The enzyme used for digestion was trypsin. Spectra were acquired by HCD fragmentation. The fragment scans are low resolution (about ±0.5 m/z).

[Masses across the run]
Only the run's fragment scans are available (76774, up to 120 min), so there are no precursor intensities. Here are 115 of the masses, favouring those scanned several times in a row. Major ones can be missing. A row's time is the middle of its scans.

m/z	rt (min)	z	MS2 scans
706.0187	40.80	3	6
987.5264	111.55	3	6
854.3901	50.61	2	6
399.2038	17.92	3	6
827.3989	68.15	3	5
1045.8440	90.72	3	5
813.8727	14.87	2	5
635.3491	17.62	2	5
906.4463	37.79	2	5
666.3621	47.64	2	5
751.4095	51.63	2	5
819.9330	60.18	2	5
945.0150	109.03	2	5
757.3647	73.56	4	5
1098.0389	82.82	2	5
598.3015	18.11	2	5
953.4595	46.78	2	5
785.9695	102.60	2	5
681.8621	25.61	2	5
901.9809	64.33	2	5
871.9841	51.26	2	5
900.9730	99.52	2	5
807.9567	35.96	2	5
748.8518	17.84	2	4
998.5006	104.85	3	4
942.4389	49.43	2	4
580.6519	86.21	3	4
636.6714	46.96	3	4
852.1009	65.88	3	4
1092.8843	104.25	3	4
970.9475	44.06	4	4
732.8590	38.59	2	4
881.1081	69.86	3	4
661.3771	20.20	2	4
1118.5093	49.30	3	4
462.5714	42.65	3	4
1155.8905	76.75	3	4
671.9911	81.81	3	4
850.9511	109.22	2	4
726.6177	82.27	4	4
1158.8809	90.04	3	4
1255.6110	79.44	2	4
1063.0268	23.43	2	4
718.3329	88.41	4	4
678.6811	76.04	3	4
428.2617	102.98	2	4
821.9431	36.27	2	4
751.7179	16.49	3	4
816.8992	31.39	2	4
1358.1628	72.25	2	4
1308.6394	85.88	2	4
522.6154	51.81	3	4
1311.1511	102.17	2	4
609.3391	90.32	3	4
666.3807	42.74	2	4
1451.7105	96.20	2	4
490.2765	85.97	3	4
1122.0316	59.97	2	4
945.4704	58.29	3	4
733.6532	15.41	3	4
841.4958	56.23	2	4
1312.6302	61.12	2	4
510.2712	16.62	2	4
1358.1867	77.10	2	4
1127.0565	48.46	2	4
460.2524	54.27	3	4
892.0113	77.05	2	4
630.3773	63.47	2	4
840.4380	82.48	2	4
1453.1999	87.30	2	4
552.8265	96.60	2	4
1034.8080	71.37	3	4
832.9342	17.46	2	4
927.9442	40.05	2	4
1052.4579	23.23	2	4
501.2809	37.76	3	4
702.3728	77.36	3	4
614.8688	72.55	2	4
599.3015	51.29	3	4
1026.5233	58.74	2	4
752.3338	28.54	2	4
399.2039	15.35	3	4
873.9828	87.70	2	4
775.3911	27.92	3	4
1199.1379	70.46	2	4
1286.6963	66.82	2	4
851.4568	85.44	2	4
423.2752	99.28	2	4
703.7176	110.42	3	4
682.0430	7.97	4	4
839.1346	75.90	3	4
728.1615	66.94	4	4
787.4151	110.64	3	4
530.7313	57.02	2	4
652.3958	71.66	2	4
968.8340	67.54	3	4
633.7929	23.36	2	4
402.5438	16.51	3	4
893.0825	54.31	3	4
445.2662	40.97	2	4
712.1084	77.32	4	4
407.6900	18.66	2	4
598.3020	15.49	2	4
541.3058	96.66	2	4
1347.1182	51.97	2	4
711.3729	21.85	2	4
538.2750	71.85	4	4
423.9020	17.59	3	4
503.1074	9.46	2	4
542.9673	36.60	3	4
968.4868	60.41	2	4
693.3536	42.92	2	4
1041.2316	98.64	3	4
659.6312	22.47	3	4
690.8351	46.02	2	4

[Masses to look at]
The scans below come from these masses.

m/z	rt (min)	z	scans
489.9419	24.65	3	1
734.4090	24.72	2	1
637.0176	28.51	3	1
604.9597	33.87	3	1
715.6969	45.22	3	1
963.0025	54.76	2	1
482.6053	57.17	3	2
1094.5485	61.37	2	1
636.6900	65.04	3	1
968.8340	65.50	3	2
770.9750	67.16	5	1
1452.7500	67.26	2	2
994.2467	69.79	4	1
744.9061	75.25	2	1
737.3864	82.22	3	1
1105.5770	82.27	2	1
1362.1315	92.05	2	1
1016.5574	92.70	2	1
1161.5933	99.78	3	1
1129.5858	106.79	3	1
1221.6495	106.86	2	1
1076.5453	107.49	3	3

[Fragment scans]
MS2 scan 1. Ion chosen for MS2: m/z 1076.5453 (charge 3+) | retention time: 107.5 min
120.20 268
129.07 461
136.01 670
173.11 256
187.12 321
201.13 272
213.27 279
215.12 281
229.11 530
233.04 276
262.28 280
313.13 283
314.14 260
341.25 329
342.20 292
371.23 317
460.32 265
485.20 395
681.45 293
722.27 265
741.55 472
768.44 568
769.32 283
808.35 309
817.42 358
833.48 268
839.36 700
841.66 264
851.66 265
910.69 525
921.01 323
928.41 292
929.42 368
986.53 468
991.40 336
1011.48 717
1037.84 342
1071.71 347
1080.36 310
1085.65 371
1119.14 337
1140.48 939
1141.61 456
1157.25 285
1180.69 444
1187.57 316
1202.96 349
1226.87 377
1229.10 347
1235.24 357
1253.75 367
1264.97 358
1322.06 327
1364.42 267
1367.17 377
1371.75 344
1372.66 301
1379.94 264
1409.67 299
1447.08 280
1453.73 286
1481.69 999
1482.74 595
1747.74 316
Likeliest peptide: YPHLPYQFQASEN[Deamidated]GLPMIETAAGLLNPVR
P(correct): 60%
Close rivals: YPHLPYQFQ[Deamidated]ASENGLPMIETAAGLLNPVR (15%); YPHLPYQ[Deamidated]FQASENGLPMIETAAGLLNPVR (10%)
Peaks accounted for, assuming the first: 371.23 = y3, 485.20 = y4, 768.44 = y7, 839.36 = y8, 910.69 = y9, 1011.48 = y10, 1140.48 = y11, 1253.75 = y12, 1481.69 = y14, 741.55 = y14++, 1229.10 = y23++, 817.42 = b14++, 233.04 = a2, 120.20 = F immonium, 136.01 = Y immonium, 769.32 = y7 M+1, 1141.61 = y11 M+1, 1482.74 = y14 M+1

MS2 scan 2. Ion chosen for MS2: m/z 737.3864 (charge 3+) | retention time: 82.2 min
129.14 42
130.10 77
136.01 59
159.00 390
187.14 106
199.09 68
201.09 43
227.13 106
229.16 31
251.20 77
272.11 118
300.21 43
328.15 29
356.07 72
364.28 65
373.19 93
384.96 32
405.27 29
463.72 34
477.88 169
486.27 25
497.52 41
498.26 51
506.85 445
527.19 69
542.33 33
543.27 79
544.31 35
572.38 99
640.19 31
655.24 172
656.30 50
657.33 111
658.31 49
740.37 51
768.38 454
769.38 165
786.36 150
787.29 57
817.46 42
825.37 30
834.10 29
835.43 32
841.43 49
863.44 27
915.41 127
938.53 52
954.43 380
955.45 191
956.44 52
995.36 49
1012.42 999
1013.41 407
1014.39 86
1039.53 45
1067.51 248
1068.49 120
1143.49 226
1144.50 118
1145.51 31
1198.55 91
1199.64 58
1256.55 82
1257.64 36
Likeliest peptide: LHLYQIWIMPEENGITPR
P(correct): 99%
Close rivals: none in contention
Peaks accounted for: 272.11 = y2, 373.19 = y3, 187.14 = y3++, 486.27 = y4, 543.27 = y5, 657.33 = y6, 786.36 = y7, 915.41 = y8, 1012.42 = y9, 506.85 = y9++, 1143.49 = y10, 572.38 = y10++, 1256.55 = y11, 251.20 = b2, 364.28 = b3, 527.19 = b4, 655.24 = b5, 328.15 = b5++, 768.38 = b6, 954.43 = b7, 477.88 = b7++, 1067.51 = b8, 1198.55 = b9, 825.37 = b13-H2O++, 740.37 = a6, 1039.53 = a8, 136.01 = Y immonium, 159.00 = W immonium, 544.31 = y5 M+1, 656.30 = b5 M+1, 658.31 = y6 M+1, 769.38 = b6 M+1, 787.29 = y7 M+1, 955.45 = b7 M+1, 1013.41 = y9 M+1, 1068.49 = b8 M+1, 1144.50 = y10 M+1, 1199.64 = b9 M+1, 1257.64 = y11 M+1

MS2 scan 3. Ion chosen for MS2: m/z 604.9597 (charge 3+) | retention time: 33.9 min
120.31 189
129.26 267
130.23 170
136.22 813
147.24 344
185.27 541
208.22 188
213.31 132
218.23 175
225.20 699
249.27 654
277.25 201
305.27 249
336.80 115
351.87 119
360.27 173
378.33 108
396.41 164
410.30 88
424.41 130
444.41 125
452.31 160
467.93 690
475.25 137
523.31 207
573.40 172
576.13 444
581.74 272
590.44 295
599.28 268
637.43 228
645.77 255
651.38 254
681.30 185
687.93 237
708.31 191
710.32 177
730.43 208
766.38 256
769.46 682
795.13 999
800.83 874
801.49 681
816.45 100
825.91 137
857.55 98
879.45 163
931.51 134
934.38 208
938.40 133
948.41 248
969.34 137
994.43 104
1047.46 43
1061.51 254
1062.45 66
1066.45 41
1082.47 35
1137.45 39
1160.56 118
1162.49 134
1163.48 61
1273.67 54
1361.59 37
Likeliest peptide: SHYRQFDLDQAFSAK
P(correct): 99%
Close rivals: none in contention
Peaks accounted for: 147.24 = y1, 218.23 = y2, 305.27 = y3, 452.31 = y4, 523.31 = y5, 651.38 = y6, 766.38 = y7, 879.45 = y8, 994.43 = y9, 795.13 = y13++, 576.13 = y14+++, 225.20 = b2, 336.80 = b5++, 410.30 = b6++, 934.38 = b7, 467.93 = b7++, 1047.46 = b8, 1162.49 = b9, 581.74 = b9++, 645.77 = b10++, 1361.59 = b11, 681.30 = b11++, 801.49 = b6-H2O, 1273.67 = b10-NH3, 360.27 = a3, 599.28 = parent-H2O+++, 136.22 = Y immonium, 1163.48 = b9 M+1

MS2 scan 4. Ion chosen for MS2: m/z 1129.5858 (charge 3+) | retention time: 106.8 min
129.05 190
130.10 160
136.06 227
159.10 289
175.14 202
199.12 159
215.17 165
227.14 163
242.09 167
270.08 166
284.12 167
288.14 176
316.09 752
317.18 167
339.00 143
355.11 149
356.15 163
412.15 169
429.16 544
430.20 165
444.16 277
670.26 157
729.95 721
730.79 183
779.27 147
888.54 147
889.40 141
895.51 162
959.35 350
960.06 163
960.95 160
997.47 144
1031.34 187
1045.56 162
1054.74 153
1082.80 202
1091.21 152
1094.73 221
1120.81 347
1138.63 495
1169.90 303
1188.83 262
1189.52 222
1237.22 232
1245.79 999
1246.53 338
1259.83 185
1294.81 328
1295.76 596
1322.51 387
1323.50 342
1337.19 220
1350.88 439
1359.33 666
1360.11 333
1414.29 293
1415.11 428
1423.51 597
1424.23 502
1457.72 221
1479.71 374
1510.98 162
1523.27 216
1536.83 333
Likeliest peptide: WELLQQVNTSTGTNNLEPLLENYIGDLRR
P(correct): 90%
Close rivals: none in contention
Peaks accounted for: 175.14 = y1, 444.16 = y3, 1094.73 = y19++, 1188.83 = y21++, 1245.79 = y22++, 1359.33 = y24++, 1423.51 = y25++, 1479.71 = y26++, 316.09 = b2, 429.16 = b3, 215.17 = b3++, 670.26 = b5, 1415.11 = b25++, 288.14 = a2, 136.06 = Y immonium, 159.10 = W immonium, 430.20 = b3 M+1

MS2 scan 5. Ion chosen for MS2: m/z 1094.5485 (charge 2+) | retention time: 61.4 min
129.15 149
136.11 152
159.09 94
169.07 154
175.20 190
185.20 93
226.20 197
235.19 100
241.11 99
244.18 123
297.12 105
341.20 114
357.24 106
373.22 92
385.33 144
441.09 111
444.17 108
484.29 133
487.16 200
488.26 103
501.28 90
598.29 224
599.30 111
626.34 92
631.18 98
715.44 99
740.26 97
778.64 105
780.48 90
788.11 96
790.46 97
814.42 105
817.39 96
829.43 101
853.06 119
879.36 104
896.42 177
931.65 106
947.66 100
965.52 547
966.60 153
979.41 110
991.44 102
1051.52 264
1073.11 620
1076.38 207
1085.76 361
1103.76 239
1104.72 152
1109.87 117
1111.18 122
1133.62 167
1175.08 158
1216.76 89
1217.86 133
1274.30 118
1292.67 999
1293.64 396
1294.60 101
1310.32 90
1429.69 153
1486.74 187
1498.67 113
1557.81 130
Likeliest peptide: [Carbamyl]-TNPQFAGHPFGTTVTAETLR
P(correct): 80%
Close rivals: none in contention
Peaks accounted for: 175.20 = y1, 991.44 = y9, 598.29 = y11++, 1292.67 = y12, 1429.69 = y13, 715.44 = y13++, 1486.74 = y14, 1557.81 = y15, 853.06 = y16++, 965.52 = y18++, 484.29 = b4, 631.18 = b5, 896.42 = b8, 1498.67 = b14, 501.28 = y4-NH3, 241.11 = b2-H2O, 879.36 = b8-NH3, 1085.76 = parent-H2O++, 1293.64 = y12 M+1

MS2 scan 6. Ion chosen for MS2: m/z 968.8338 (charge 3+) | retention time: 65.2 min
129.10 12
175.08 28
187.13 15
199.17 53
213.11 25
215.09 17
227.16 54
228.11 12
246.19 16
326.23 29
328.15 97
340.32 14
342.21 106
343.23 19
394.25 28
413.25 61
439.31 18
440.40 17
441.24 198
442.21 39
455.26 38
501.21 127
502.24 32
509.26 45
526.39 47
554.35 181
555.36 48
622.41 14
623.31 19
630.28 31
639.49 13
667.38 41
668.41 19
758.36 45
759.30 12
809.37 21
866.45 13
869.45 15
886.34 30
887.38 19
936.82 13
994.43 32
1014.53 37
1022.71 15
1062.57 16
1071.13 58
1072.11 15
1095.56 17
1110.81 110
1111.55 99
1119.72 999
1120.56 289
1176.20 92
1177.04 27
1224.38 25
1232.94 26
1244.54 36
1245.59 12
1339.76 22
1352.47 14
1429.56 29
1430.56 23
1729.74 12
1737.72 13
Likeliest peptide: ILDVLIPPAKNN[Deamidated]WGQTEQQQEPSAAR
P(correct): 25%
Close rivals: ILDVLIPPAKNNWGQ[Deamidated]TEQQQEPSAAR (25%); ILDVLIPPAKN[Deamidated]NWGQTEQQQEPSAAR (25%); ILDVLIPPAKNNWGQTEQQ[Deamidated]QEPSAAR (5%)
Peaks accounted for, assuming the first: 175.08 = y1, 246.19 = y2, 501.21 = y5, 630.28 = y6, 758.36 = y7, 886.34 = y8, 1014.53 = y9, 1244.54 = y11, 1429.56 = y13, 1071.13 = y19++, 1119.72 = y20++, 1176.20 = y21++, 1232.94 = y22++, 1339.76 = y24++, 227.16 = b2, 342.21 = b3, 441.24 = b4, 554.35 = b5, 667.38 = b6, 1110.81 = y20-H2O++, 199.17 = a2, 413.25 = a4, 526.39 = a5, 442.21 = b4 M+1, 502.24 = y5 M+1, 555.36 = b5 M+1, 668.41 = b6 M+1, 759.30 = y7 M+1, 887.38 = y8 M+1, 1245.59 = y11 M+1, 1430.56 = y13 M+1

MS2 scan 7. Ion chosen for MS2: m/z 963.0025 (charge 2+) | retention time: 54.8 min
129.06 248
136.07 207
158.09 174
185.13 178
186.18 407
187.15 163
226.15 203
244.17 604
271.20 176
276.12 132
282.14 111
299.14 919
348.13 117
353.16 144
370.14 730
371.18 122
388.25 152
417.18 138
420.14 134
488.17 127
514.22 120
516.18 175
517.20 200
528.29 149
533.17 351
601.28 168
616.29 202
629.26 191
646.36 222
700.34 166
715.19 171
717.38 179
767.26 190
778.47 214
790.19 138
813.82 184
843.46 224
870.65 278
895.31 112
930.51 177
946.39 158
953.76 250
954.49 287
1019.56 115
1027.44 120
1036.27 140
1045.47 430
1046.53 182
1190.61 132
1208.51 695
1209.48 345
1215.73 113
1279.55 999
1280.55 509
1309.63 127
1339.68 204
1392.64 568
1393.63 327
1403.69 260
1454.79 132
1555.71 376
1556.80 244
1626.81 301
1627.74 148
Likeliest peptide: NALAYLAYSDKVVEGSPK
P(correct): 99%
Close rivals: none in contention
Peaks accounted for: 244.17 = y2, 388.25 = y4, 517.20 = y5, 616.29 = y6, 715.19 = y7, 843.46 = y8, 1045.47 = y10, 1208.51 = y11, 1279.55 = y12, 1392.64 = y13, 1555.71 = y14, 778.47 = y14++, 1626.81 = y15, 813.82 = y15++, 870.65 = y16++, 186.18 = b2, 299.14 = b3, 370.14 = b4, 533.17 = b5, 646.36 = b6, 717.38 = b7, 1309.63 = b12, 129.06 = y1-H2O, 226.15 = y2-H2O, 1027.44 = y10-H2O, 514.22 = y10-H2O++, 1190.61 = y11-H2O, 282.14 = b3-NH3, 353.16 = b4-NH3, 516.18 = b5-NH3, 629.26 = b6-NH3, 700.34 = b7-NH3, 158.09 = a2, 271.20 = a3, 953.76 = parent-H2O++, 136.07 = Y immonium, 371.18 = b4 M+1, 1046.53 = y10 M+1, 1209.48 = y11 M+1, 1280.55 = y12 M+1, 1393.63 = y13 M+1, 1556.80 = y14 M+1, 1627.74 = y15 M+1

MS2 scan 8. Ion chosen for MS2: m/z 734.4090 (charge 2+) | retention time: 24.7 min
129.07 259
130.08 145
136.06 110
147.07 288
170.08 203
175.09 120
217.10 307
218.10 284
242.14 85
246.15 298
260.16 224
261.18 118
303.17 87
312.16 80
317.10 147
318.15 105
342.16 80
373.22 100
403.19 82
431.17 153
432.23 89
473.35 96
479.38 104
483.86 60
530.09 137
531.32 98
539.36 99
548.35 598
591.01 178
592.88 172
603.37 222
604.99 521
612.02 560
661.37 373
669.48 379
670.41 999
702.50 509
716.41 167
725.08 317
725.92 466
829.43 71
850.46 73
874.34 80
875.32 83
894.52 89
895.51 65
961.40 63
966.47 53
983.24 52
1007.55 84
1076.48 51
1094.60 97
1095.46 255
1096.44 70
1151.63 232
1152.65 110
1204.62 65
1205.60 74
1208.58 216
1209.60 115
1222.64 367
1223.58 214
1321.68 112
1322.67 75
Likeliest peptide: NMAGSLVRHEIIK
P(correct): 99%
Close rivals: none in contention
Peaks accounted for: 147.07 = y1, 260.16 = y2, 373.22 = y3, 894.52 = y7, 1007.55 = y8, 1094.60 = y9, 1151.63 = y10, 1222.64 = y11, 612.02 = y11++, 246.15 = b2, 317.10 = b3, 829.43 = b8, 966.47 = b9, 483.86 = b9++, 1095.46 = b10, 1208.58 = b11, 604.99 = b11++, 1321.68 = b12, 661.37 = b12++, 129.07 = y1-H2O, 242.14 = y2-H2O, 1076.48 = y9-H2O, 1204.62 = y11-H2O, 1205.60 = y11-NH3, 725.08 = parent-H2O++, 895.51 = y7 M+1, 1096.44 = b10 M+1, 1152.65 = y10 M+1, 1209.60 = b11 M+1, 1223.58 = y11 M+1, 1322.67 = b12 M+1

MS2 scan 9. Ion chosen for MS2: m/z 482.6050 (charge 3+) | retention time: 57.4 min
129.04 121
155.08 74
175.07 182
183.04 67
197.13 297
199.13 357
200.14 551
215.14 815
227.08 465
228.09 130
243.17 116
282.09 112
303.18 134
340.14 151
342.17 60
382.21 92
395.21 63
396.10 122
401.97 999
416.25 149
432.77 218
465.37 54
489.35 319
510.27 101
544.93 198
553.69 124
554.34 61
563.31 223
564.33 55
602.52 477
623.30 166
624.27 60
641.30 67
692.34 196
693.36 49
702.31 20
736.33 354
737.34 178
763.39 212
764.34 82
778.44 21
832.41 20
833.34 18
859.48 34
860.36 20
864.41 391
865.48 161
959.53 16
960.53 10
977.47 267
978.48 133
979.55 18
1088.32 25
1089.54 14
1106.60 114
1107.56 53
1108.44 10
Likeliest peptide: ELPELTAEFIKR
P(correct): 99%
Close rivals: none in contention
Peaks accounted for: 175.07 = y1, 303.18 = y2, 416.25 = y3, 563.31 = y4, 282.09 = y4++, 692.34 = y5, 763.39 = y6, 382.21 = y6++, 864.41 = y7, 432.77 = y7++, 977.47 = y8, 489.35 = y8++, 1106.60 = y9, 553.69 = y9++, 602.52 = y10++, 401.97 = y10+++, 243.17 = b2, 340.14 = b3, 342.17 = b6++, 544.93 = y9-H2O++, 736.33 = b7-H2O, 215.14 = a2, 693.36 = y5 M+1, 737.34 = b7-H2O M+1, 764.34 = y6 M+1, 865.48 = y7 M+1, 978.48 = y8 M+1, 1107.56 = y9 M+1

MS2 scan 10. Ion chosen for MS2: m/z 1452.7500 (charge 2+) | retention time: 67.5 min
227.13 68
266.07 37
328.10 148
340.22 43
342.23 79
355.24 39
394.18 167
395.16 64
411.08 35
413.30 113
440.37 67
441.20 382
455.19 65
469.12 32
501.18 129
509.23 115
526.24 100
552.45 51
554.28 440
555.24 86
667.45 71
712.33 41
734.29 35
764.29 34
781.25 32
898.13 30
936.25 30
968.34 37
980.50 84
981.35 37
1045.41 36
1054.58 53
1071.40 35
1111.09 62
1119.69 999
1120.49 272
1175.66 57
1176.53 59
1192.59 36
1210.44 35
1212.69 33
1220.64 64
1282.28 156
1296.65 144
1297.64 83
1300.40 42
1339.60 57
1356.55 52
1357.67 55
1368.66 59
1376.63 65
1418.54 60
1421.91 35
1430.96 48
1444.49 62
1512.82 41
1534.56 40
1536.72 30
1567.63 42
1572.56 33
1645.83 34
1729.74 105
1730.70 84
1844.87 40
Likeliest peptide: ILDVLIPPAKNNWGQTEQQQ[Deamidated]EPSAAR
P(correct): 20%
Close rivals: ILDVLIPPAKNNWGQTEQ[Deamidated]QQEPSAAR (20%); ILDVLIPPAKNNWGQTEQQ[Deamidated]QEPSAAR (20%); ILDVLIPPAKN[Deamidated]NWGQTEQQQEPSAAR (20%)
Peaks accounted for, assuming the first: 501.18 = y5, 1730.70 = y15, 1844.87 = y16, 1119.69 = y20++, 1282.28 = y23++, 1339.60 = y24++, 227.13 = b2, 342.23 = b3, 441.20 = b4, 554.28 = b5, 667.45 = b6, 764.29 = b7, 1356.55 = y12-NH3, 413.30 = a4, 526.24 = a5, 555.24 = b5 M+1, 1357.67 = y12-NH3 M+1

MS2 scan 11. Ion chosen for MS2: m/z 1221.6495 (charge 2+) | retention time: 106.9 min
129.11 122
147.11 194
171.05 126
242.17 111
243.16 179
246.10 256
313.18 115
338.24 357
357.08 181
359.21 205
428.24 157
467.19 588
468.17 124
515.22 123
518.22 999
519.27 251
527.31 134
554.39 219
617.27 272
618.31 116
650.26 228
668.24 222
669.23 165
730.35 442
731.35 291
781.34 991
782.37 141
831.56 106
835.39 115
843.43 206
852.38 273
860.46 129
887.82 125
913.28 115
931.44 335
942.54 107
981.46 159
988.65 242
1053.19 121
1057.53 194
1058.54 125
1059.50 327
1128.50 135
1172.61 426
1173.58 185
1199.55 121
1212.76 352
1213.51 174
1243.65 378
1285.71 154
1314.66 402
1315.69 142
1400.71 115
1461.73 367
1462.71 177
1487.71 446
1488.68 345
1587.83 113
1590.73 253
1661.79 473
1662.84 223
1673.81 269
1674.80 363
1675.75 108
Likeliest peptide: [Gln->pyro-Glu]-QLLESNIAEFAALQATREDIVK
P(correct): 99%
Close rivals: none in contention
Peaks accounted for: 147.11 = y1, 246.10 = y2, 359.21 = y3, 860.46 = y7, 931.44 = y8, 1059.50 = y9, 1172.61 = y10, 1243.65 = y11, 1314.66 = y12, 1461.73 = y13, 1590.73 = y14, 1661.79 = y15, 831.56 = y15++, 988.65 = y18++, 1053.19 = y19++, 338.24 = b3, 467.19 = b4, 668.24 = b6, 781.34 = b7, 852.38 = b8, 981.46 = b9, 1128.50 = b10, 1199.55 = b11, 129.11 = y1-H2O, 843.43 = y7-NH3, 650.26 = b6-H2O, 835.39 = b8-NH3, 1212.76 = parent-H2O++, 468.17 = b4 M+1, 782.37 = b7 M+1, 1173.58 = y10 M+1, 1315.69 = y12 M+1, 1462.71 = y13 M+1, 1662.84 = y15 M+1

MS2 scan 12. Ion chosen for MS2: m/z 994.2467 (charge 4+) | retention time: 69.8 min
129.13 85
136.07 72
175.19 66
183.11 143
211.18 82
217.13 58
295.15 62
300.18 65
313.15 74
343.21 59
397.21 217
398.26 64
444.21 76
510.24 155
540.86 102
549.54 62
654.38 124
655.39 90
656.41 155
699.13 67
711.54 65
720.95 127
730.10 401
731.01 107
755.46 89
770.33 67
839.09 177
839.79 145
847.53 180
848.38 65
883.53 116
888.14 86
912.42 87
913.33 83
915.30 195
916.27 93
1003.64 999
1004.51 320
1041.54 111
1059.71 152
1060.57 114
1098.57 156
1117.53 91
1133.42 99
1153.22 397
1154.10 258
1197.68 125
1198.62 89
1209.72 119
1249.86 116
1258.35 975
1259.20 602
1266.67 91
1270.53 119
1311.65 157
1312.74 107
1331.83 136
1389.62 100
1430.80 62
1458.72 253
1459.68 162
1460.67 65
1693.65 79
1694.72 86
Likeliest peptide: VSRTPITQGTGVNFPIGEIPSQPYYHDMNSGVNLQR as its M+1 isotope
P(correct): 85%
Close rivals: none in contention
Peaks accounted for: 175.19 = y1, 510.24 = y9++, 1133.42 = y10, 1270.53 = y11, 1693.65 = y14, 847.53 = y14++, 1003.64 = y17++, 1153.22 = y20++, 1209.72 = y21++, 1258.35 = y22++, 839.09 = y22+++, 1331.83 = y23++, 888.14 = y23+++, 343.21 = b3, 444.21 = b4, 654.38 = b6, 755.46 = b7, 883.53 = b8, 1041.54 = b10, 1098.57 = b11, 1197.68 = b12, 1311.65 = b13, 656.41 = b13++, 1458.72 = b14, 730.10 = b14++, 1430.80 = a14, 136.07 = Y immonium, 1198.62 = b12 M+1, 1312.74 = b13 M+1, 1459.68 = b14 M+1, 1694.72 = y14 M+1

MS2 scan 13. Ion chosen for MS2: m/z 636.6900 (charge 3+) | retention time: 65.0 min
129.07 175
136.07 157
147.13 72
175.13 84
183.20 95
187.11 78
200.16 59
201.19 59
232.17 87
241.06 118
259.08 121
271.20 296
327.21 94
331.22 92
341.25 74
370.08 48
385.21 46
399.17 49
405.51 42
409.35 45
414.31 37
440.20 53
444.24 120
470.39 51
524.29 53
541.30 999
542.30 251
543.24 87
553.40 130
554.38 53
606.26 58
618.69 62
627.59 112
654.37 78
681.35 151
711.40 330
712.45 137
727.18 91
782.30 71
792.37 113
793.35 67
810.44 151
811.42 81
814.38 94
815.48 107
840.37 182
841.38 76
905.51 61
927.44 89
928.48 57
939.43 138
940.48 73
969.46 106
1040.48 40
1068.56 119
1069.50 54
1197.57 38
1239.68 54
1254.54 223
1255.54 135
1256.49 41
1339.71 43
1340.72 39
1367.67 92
Likeliest peptide: GIRLLQEEEEGLPLVGR
P(correct): 99%
Close rivals: none in contention
Peaks accounted for: 175.13 = y1, 232.17 = y2, 331.22 = y3, 444.24 = y4, 541.30 = y5, 271.20 = y5++, 654.37 = y6, 711.40 = y7, 840.37 = y8, 969.46 = y9, 327.21 = b3, 440.20 = b4, 553.40 = b5, 681.35 = b6, 341.25 = b6++, 810.44 = b7, 939.43 = b8, 470.39 = b8++, 1068.56 = b9, 1197.57 = b10, 1254.54 = b11, 627.59 = b11++, 1367.67 = b12, 524.29 = y5-NH3, 792.37 = b7-H2O, 542.30 = y5 M+1, 554.38 = b5 M+1, 712.45 = y7 M+1, 811.42 = b7 M+1, 841.38 = y8 M+1, 940.48 = b8 M+1, 1069.50 = b9 M+1, 1255.54 = b11 M+1

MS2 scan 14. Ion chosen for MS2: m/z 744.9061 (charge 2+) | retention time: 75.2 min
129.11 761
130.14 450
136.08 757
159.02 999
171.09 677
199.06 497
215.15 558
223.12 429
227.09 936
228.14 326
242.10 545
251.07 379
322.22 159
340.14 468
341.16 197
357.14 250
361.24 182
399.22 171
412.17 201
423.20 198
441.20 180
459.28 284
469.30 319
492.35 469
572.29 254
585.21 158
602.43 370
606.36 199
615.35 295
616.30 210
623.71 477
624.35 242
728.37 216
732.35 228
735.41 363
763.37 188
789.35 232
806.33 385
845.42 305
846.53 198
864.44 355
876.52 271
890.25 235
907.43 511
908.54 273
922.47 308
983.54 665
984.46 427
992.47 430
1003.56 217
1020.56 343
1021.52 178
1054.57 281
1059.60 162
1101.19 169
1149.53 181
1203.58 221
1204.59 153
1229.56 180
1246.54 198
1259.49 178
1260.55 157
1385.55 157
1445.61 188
Against scan 9, this peptide measures about 43.00 Da heavier. Shared peaks include scan 9's b3. Shifted by that mass: scan 9's y3 to 459.28, y4 to 606.36, y5 to 735.41, y6 to 806.33, y7 to 907.43.
Likeliest peptide: ELPELTAEFIK[Carbamyl]R
P(correct): 90%
Close rivals: none in contention
Peaks accounted for: 459.28 = y3, 606.36 = y4, 735.41 = y5, 806.33 = y6, 907.43 = y7, 1020.56 = y8, 1149.53 = y9, 1246.54 = y10, 623.71 = y10++, 340.14 = b3, 469.30 = b4, 789.35 = y6-NH3, 1003.56 = y8-NH3, 1229.56 = y10-NH3, 322.22 = b3-H2O, 215.15 = a2, 441.20 = a4 or y3-H2O, 908.54 = y7 M+1, 1021.52 = y8 M+1

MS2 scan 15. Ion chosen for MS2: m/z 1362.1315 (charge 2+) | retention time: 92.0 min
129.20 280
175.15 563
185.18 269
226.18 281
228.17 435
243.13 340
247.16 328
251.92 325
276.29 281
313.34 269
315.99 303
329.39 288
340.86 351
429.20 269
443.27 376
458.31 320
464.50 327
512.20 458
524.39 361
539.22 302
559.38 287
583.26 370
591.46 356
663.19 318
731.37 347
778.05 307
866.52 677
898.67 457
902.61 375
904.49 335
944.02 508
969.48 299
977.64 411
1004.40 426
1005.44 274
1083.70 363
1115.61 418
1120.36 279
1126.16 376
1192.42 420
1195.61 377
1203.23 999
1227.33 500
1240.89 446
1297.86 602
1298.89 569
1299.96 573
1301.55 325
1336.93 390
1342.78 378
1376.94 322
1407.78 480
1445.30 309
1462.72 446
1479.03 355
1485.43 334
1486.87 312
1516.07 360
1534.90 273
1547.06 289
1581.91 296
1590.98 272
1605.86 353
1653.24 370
Likeliest peptide: no confident match

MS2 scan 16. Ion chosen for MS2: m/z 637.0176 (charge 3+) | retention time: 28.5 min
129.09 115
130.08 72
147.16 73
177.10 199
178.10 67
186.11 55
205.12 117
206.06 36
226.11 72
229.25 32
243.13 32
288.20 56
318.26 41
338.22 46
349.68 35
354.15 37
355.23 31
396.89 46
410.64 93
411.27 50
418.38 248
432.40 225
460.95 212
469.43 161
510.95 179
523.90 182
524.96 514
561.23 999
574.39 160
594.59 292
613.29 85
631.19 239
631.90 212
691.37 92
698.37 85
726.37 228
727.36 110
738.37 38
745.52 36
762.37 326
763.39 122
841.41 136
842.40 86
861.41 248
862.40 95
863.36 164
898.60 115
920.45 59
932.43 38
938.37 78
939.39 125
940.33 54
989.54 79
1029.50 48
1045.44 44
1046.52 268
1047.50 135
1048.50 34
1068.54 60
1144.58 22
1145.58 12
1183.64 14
Likeliest peptide: IDDRLIHGQVATRWTK
P(correct): 99%
Close rivals: none in contention
Peaks accounted for: 147.16 = y1, 691.37 = y5, 762.37 = y6, 861.41 = y7, 989.54 = y8, 1046.52 = y9, 523.90 = y9++, 1183.64 = y10, 841.41 = y14++, 561.23 = y14+++, 898.60 = y15++, 613.29 = b5, 726.37 = b6, 863.36 = b7, 432.40 = b7++, 920.45 = b8, 460.95 = b8++, 524.96 = b9++, 574.39 = b10++, 738.37 = b13++, 129.09 = y1-H2O, 1029.50 = y9-NH3, 698.37 = a6, 631.19 = parent-H2O+++, 727.36 = b6 M+1, 763.39 = y6 M+1, 862.40 = y7 M+1, 1047.50 = y9 M+1

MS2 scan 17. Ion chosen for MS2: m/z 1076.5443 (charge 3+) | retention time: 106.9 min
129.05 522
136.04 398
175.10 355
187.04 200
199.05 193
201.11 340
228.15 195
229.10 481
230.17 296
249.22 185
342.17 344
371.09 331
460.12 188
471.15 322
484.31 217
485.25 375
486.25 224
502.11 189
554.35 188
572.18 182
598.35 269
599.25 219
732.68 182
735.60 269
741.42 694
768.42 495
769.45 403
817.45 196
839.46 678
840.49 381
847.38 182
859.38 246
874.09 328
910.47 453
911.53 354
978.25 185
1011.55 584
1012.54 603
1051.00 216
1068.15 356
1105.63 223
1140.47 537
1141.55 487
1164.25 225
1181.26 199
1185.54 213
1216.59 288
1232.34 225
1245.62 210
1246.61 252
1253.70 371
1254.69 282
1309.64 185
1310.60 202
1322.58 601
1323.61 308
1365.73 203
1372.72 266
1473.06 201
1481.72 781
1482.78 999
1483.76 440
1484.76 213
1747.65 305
Likeliest peptide: YPHLPYQFQASEN[Deamidated]GLPMIETAAGLLNPVR
P(correct): 80%
Close rivals: YPHLPYQFQ[Deamidated]ASENGLPMIETAAGLLNPVR (10%); YPHLPYQ[Deamidated]FQASENGLPMIETAAGLLNPVR (10%)
Peaks accounted for, assuming the first: 175.10 = y1, 371.09 = y3, 485.25 = y4, 598.35 = y5, 768.42 = y7, 839.46 = y8, 910.47 = y9, 1011.55 = y10, 1140.47 = y11, 1253.70 = y12, 1481.72 = y14, 741.42 = y14++, 1310.60 = y24++, 1245.62 = b10, 874.09 = b15++, 817.45 = b14++ or y16-H2O++, 136.04 = Y immonium, 840.49 = y8 M+1, 1141.55 = y11 M+1, 1254.69 = y12 M+1

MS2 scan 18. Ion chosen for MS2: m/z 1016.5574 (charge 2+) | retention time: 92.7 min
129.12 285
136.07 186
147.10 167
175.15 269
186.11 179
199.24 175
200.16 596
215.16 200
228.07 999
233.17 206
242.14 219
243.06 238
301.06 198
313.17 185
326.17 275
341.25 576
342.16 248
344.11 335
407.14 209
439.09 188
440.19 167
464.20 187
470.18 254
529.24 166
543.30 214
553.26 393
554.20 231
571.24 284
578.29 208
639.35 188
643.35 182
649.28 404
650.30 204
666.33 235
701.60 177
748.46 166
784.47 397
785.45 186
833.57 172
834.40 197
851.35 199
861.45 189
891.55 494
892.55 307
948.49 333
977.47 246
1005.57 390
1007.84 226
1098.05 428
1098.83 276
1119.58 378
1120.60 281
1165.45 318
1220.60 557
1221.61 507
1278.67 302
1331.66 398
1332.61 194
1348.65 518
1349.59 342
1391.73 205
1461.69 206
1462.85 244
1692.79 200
Likeliest peptide: NLIETIQTNGSLVANGFLK
P(correct): 99%
Close rivals: none in contention
Peaks accounted for: 147.10 = y1, 407.14 = y3, 464.20 = y4, 578.29 = y5, 649.28 = y6, 748.46 = y7, 861.45 = y8, 948.49 = y9, 1005.57 = y10, 1119.58 = y11, 1220.60 = y12, 1348.65 = y13, 1461.69 = y14, 228.07 = b2, 341.25 = b3, 470.18 = b4, 571.24 = b5, 129.12 = y1-H2O, 242.14 = y2-H2O, 243.06 = y2-NH3, 1331.66 = y13-NH3, 553.26 = b5-H2O, 666.33 = b6-H2O, 200.16 = a2, 313.17 = a3, 543.30 = a5, 650.30 = y6 M+1, 1120.60 = y11 M+1, 1221.61 = y12 M+1, 1332.61 = y13-NH3 M+1, 1349.59 = y13 M+1

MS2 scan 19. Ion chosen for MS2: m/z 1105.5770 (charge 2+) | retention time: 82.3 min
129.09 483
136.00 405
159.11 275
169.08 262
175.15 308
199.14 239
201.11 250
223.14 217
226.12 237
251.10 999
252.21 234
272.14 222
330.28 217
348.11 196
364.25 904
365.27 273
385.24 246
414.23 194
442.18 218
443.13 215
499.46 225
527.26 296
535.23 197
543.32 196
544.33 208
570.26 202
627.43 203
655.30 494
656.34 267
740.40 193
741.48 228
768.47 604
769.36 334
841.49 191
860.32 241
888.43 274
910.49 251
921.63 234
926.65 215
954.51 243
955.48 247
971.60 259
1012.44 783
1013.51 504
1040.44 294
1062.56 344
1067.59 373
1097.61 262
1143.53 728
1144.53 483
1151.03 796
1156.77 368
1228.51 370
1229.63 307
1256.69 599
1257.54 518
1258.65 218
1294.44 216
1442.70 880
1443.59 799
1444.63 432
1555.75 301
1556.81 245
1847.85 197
The same neutral mass as scan 2, in a different charge state and at about the same time. Shared peaks include scan 2's b6, b7, b8, y2, y5, y9, y10 and y11.
Likeliest peptide: LHLYQIWIMPEENGITPR
P(correct): 99%
Close rivals: none in contention
Peaks accounted for: 175.15 = y1, 272.14 = y2, 543.32 = y5, 1012.44 = y9, 1143.53 = y10, 1256.69 = y11, 1442.70 = y12, 1555.75 = y13, 251.10 = b2, 364.25 = b3, 527.26 = b4, 655.30 = b5, 768.47 = b6, 954.51 = b7, 1067.59 = b8, 971.60 = y16-H2O++, 223.14 = a2, 627.43 = a5, 740.40 = a6, 926.65 = a7, 136.00 = Y immonium, 159.11 = W immonium, 365.27 = b3 M+1, 656.34 = b5 M+1, 769.36 = b6 M+1, 1013.51 = y9 M+1, 1144.53 = y10 M+1, 1257.54 = y11 M+1, 1443.59 = y12 M+1, 1556.81 = y13 M+1

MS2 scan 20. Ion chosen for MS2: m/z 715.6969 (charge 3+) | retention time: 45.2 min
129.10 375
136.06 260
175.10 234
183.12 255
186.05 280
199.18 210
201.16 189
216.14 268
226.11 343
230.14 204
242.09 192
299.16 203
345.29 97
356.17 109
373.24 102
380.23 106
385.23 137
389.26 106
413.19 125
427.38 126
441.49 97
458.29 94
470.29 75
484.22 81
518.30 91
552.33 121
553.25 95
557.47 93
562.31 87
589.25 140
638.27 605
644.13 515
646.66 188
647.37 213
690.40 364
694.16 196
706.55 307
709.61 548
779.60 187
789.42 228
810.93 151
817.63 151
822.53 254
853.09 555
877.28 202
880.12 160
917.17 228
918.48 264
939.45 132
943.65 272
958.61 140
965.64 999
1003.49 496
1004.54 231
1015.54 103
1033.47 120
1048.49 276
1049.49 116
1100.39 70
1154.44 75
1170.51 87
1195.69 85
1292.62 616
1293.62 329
Likeliest peptide: TNPQFAGHPFGTTVTAETLR
P(correct): 99%
Close rivals: none in contention
Peaks accounted for: 175.10 = y1, 389.26 = y3, 518.30 = y4, 589.25 = y5, 690.40 = y6, 789.42 = y7, 1048.49 = y10, 1195.69 = y11, 1292.62 = y12, 779.60 = y15++, 853.09 = y16++, 917.17 = y17++, 965.64 = y18++, 644.13 = y18+++, 216.14 = b2, 427.38 = b8++, 1154.44 = b11, 706.55 = y13-H2O++, 413.19 = a4, 709.61 = parent-H2O+++, 1049.49 = y10 M+1, 1293.62 = y12 M+1

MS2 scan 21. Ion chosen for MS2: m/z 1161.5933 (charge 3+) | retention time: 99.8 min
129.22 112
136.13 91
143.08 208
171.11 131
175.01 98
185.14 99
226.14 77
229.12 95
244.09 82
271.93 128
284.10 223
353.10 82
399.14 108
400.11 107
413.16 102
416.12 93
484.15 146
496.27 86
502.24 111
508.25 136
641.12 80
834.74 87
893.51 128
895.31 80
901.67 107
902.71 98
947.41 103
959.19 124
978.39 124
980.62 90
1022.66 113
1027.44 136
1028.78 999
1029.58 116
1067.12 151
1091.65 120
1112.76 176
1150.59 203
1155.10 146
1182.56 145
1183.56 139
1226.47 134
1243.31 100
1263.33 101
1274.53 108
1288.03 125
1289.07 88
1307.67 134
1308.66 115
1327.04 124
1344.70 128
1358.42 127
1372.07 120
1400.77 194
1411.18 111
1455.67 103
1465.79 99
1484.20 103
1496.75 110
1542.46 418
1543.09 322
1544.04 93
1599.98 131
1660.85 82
Likeliest peptide: GLIDPGESVYEAANRELKEEVGFGANDLTFLK as its M+1 isotope
P(correct): 90%
Close rivals: none in contention
Peaks accounted for: 508.25 = y4, 978.39 = y9, 1182.56 = y11, 1226.47 = y22++, 1400.77 = y25++, 1542.46 = y28++, 1028.78 = y28+++, 1599.98 = y29++, 1067.12 = y29+++, 171.11 = b2, 284.10 = b3, 399.14 = b4, 496.27 = b5, 1150.59 = b21++, 1112.76 = b31+++, 1027.44 = b19-H2O++, 143.08 = a2, 1274.53 = a13, 1307.67 = y23++ or b25-H2O++, 136.13 = Y immonium

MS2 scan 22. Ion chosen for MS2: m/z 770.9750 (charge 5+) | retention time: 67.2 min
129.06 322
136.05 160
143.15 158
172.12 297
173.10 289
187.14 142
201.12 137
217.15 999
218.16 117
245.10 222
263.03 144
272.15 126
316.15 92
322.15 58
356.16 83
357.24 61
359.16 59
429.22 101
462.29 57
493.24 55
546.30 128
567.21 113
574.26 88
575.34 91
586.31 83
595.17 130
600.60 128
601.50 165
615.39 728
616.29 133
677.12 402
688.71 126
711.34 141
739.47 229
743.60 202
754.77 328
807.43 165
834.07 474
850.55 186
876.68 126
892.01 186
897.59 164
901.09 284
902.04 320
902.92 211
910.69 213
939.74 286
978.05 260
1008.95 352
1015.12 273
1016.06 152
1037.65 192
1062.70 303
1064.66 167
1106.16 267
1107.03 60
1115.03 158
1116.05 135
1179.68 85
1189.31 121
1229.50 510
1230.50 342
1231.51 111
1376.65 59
Likeliest peptide: MIPGFEDGIKGHKAGEEFTIDVTFPEEYHAENLK as its M+2 isotope
P(correct): 90%
Close rivals: none in contention
Peaks accounted for: 574.26 = y5, 711.34 = y6, 1229.50 = y10, 615.39 = y10++, 1376.65 = y11, 739.47 = y12++, 902.04 = y23+++, 245.10 = b2, 546.30 = b5, 129.06 = y1-H2O, 493.24 = y8-H2O++, 217.15 = a2, 356.16 = y3-H2O or y6++, 136.05 = Y immonium, 1230.50 = y10 M+1

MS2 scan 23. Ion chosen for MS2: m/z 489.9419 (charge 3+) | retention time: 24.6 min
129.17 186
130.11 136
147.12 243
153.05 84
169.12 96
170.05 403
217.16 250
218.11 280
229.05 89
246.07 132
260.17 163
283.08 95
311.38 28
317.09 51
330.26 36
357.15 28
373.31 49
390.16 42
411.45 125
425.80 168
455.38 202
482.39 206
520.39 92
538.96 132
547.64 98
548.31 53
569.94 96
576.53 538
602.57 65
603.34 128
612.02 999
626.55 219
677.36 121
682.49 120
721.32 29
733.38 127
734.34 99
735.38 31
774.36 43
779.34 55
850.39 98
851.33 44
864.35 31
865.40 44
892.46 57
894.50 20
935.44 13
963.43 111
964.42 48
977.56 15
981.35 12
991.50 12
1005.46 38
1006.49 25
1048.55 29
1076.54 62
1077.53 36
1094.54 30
The same neutral mass as scan 8, at another charge and at about the same time. Recurring here: that scan's b2, b3, y1, y2, y3, y7, y9 and y11++.
Likeliest peptide: NMAGSLVRHEIIK
P(correct): 99%
Close rivals: none in contention
Peaks accounted for: 147.12 = y1, 260.17 = y2, 373.31 = y3, 894.50 = y7, 1094.54 = y9, 576.53 = y10++, 612.02 = y11++, 677.36 = y12++, 246.07 = b2, 317.09 = b3, 129.17 = y1-H2O, 229.05 = b2-NH3, 357.15 = b4-NH3, 218.11 = a2

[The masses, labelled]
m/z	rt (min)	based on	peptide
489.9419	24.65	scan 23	NMAGSLVRHEIIK
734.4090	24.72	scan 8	NMAGSLVRHEIIK
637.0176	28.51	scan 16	IDDRLIHGQVATRWTK
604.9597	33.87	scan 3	SHYRQFDLDQAFSAK
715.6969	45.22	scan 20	TNPQFAGHPFGTTVTAETLR
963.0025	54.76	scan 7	NALAYLAYSDKVVEGSPK
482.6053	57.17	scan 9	ELPELTAEFIKR
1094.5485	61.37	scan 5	[Carbamyl]-TNPQFAGHPFGTTVTAETLR (uncertain)
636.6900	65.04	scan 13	GIRLLQEEEEGLPLVGR
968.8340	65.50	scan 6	ILDVLIPPAKNN[Deamidated]WGQTEQQQEPSAAR (site uncertain)
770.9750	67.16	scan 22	MIPGFEDGIKGHKAGEEFTIDVTFPEEYHAENLK as its M+2 isotope
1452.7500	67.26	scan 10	ILDVLIPPAKNNWGQTEQQQ[Deamidated]EPSAAR (only a guess)
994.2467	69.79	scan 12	VSRTPITQGTGVNFPIGEIPSQPYYHDMNSGVNLQR as its M+1 isotope
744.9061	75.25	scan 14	ELPELTAEFIK[Carbamyl]R
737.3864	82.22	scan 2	LHLYQIWIMPEENGITPR
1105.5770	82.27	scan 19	LHLYQIWIMPEENGITPR
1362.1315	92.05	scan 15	unlabelled
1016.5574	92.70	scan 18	NLIETIQTNGSLVANGFLK
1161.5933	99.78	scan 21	GLIDPGESVYEAANRELKEEVGFGANDLTFLK as its M+1 isotope
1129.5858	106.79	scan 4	WELLQQVNTSTGTNNLEPLLENYIGDLRR
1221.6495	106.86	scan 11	[Gln->pyro-Glu]-QLLESNIAEFAALQATREDIVK
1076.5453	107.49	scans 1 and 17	YPHLPYQFQASEN[Deamidated]GLPMIETAAGLLNPVR (site uncertain)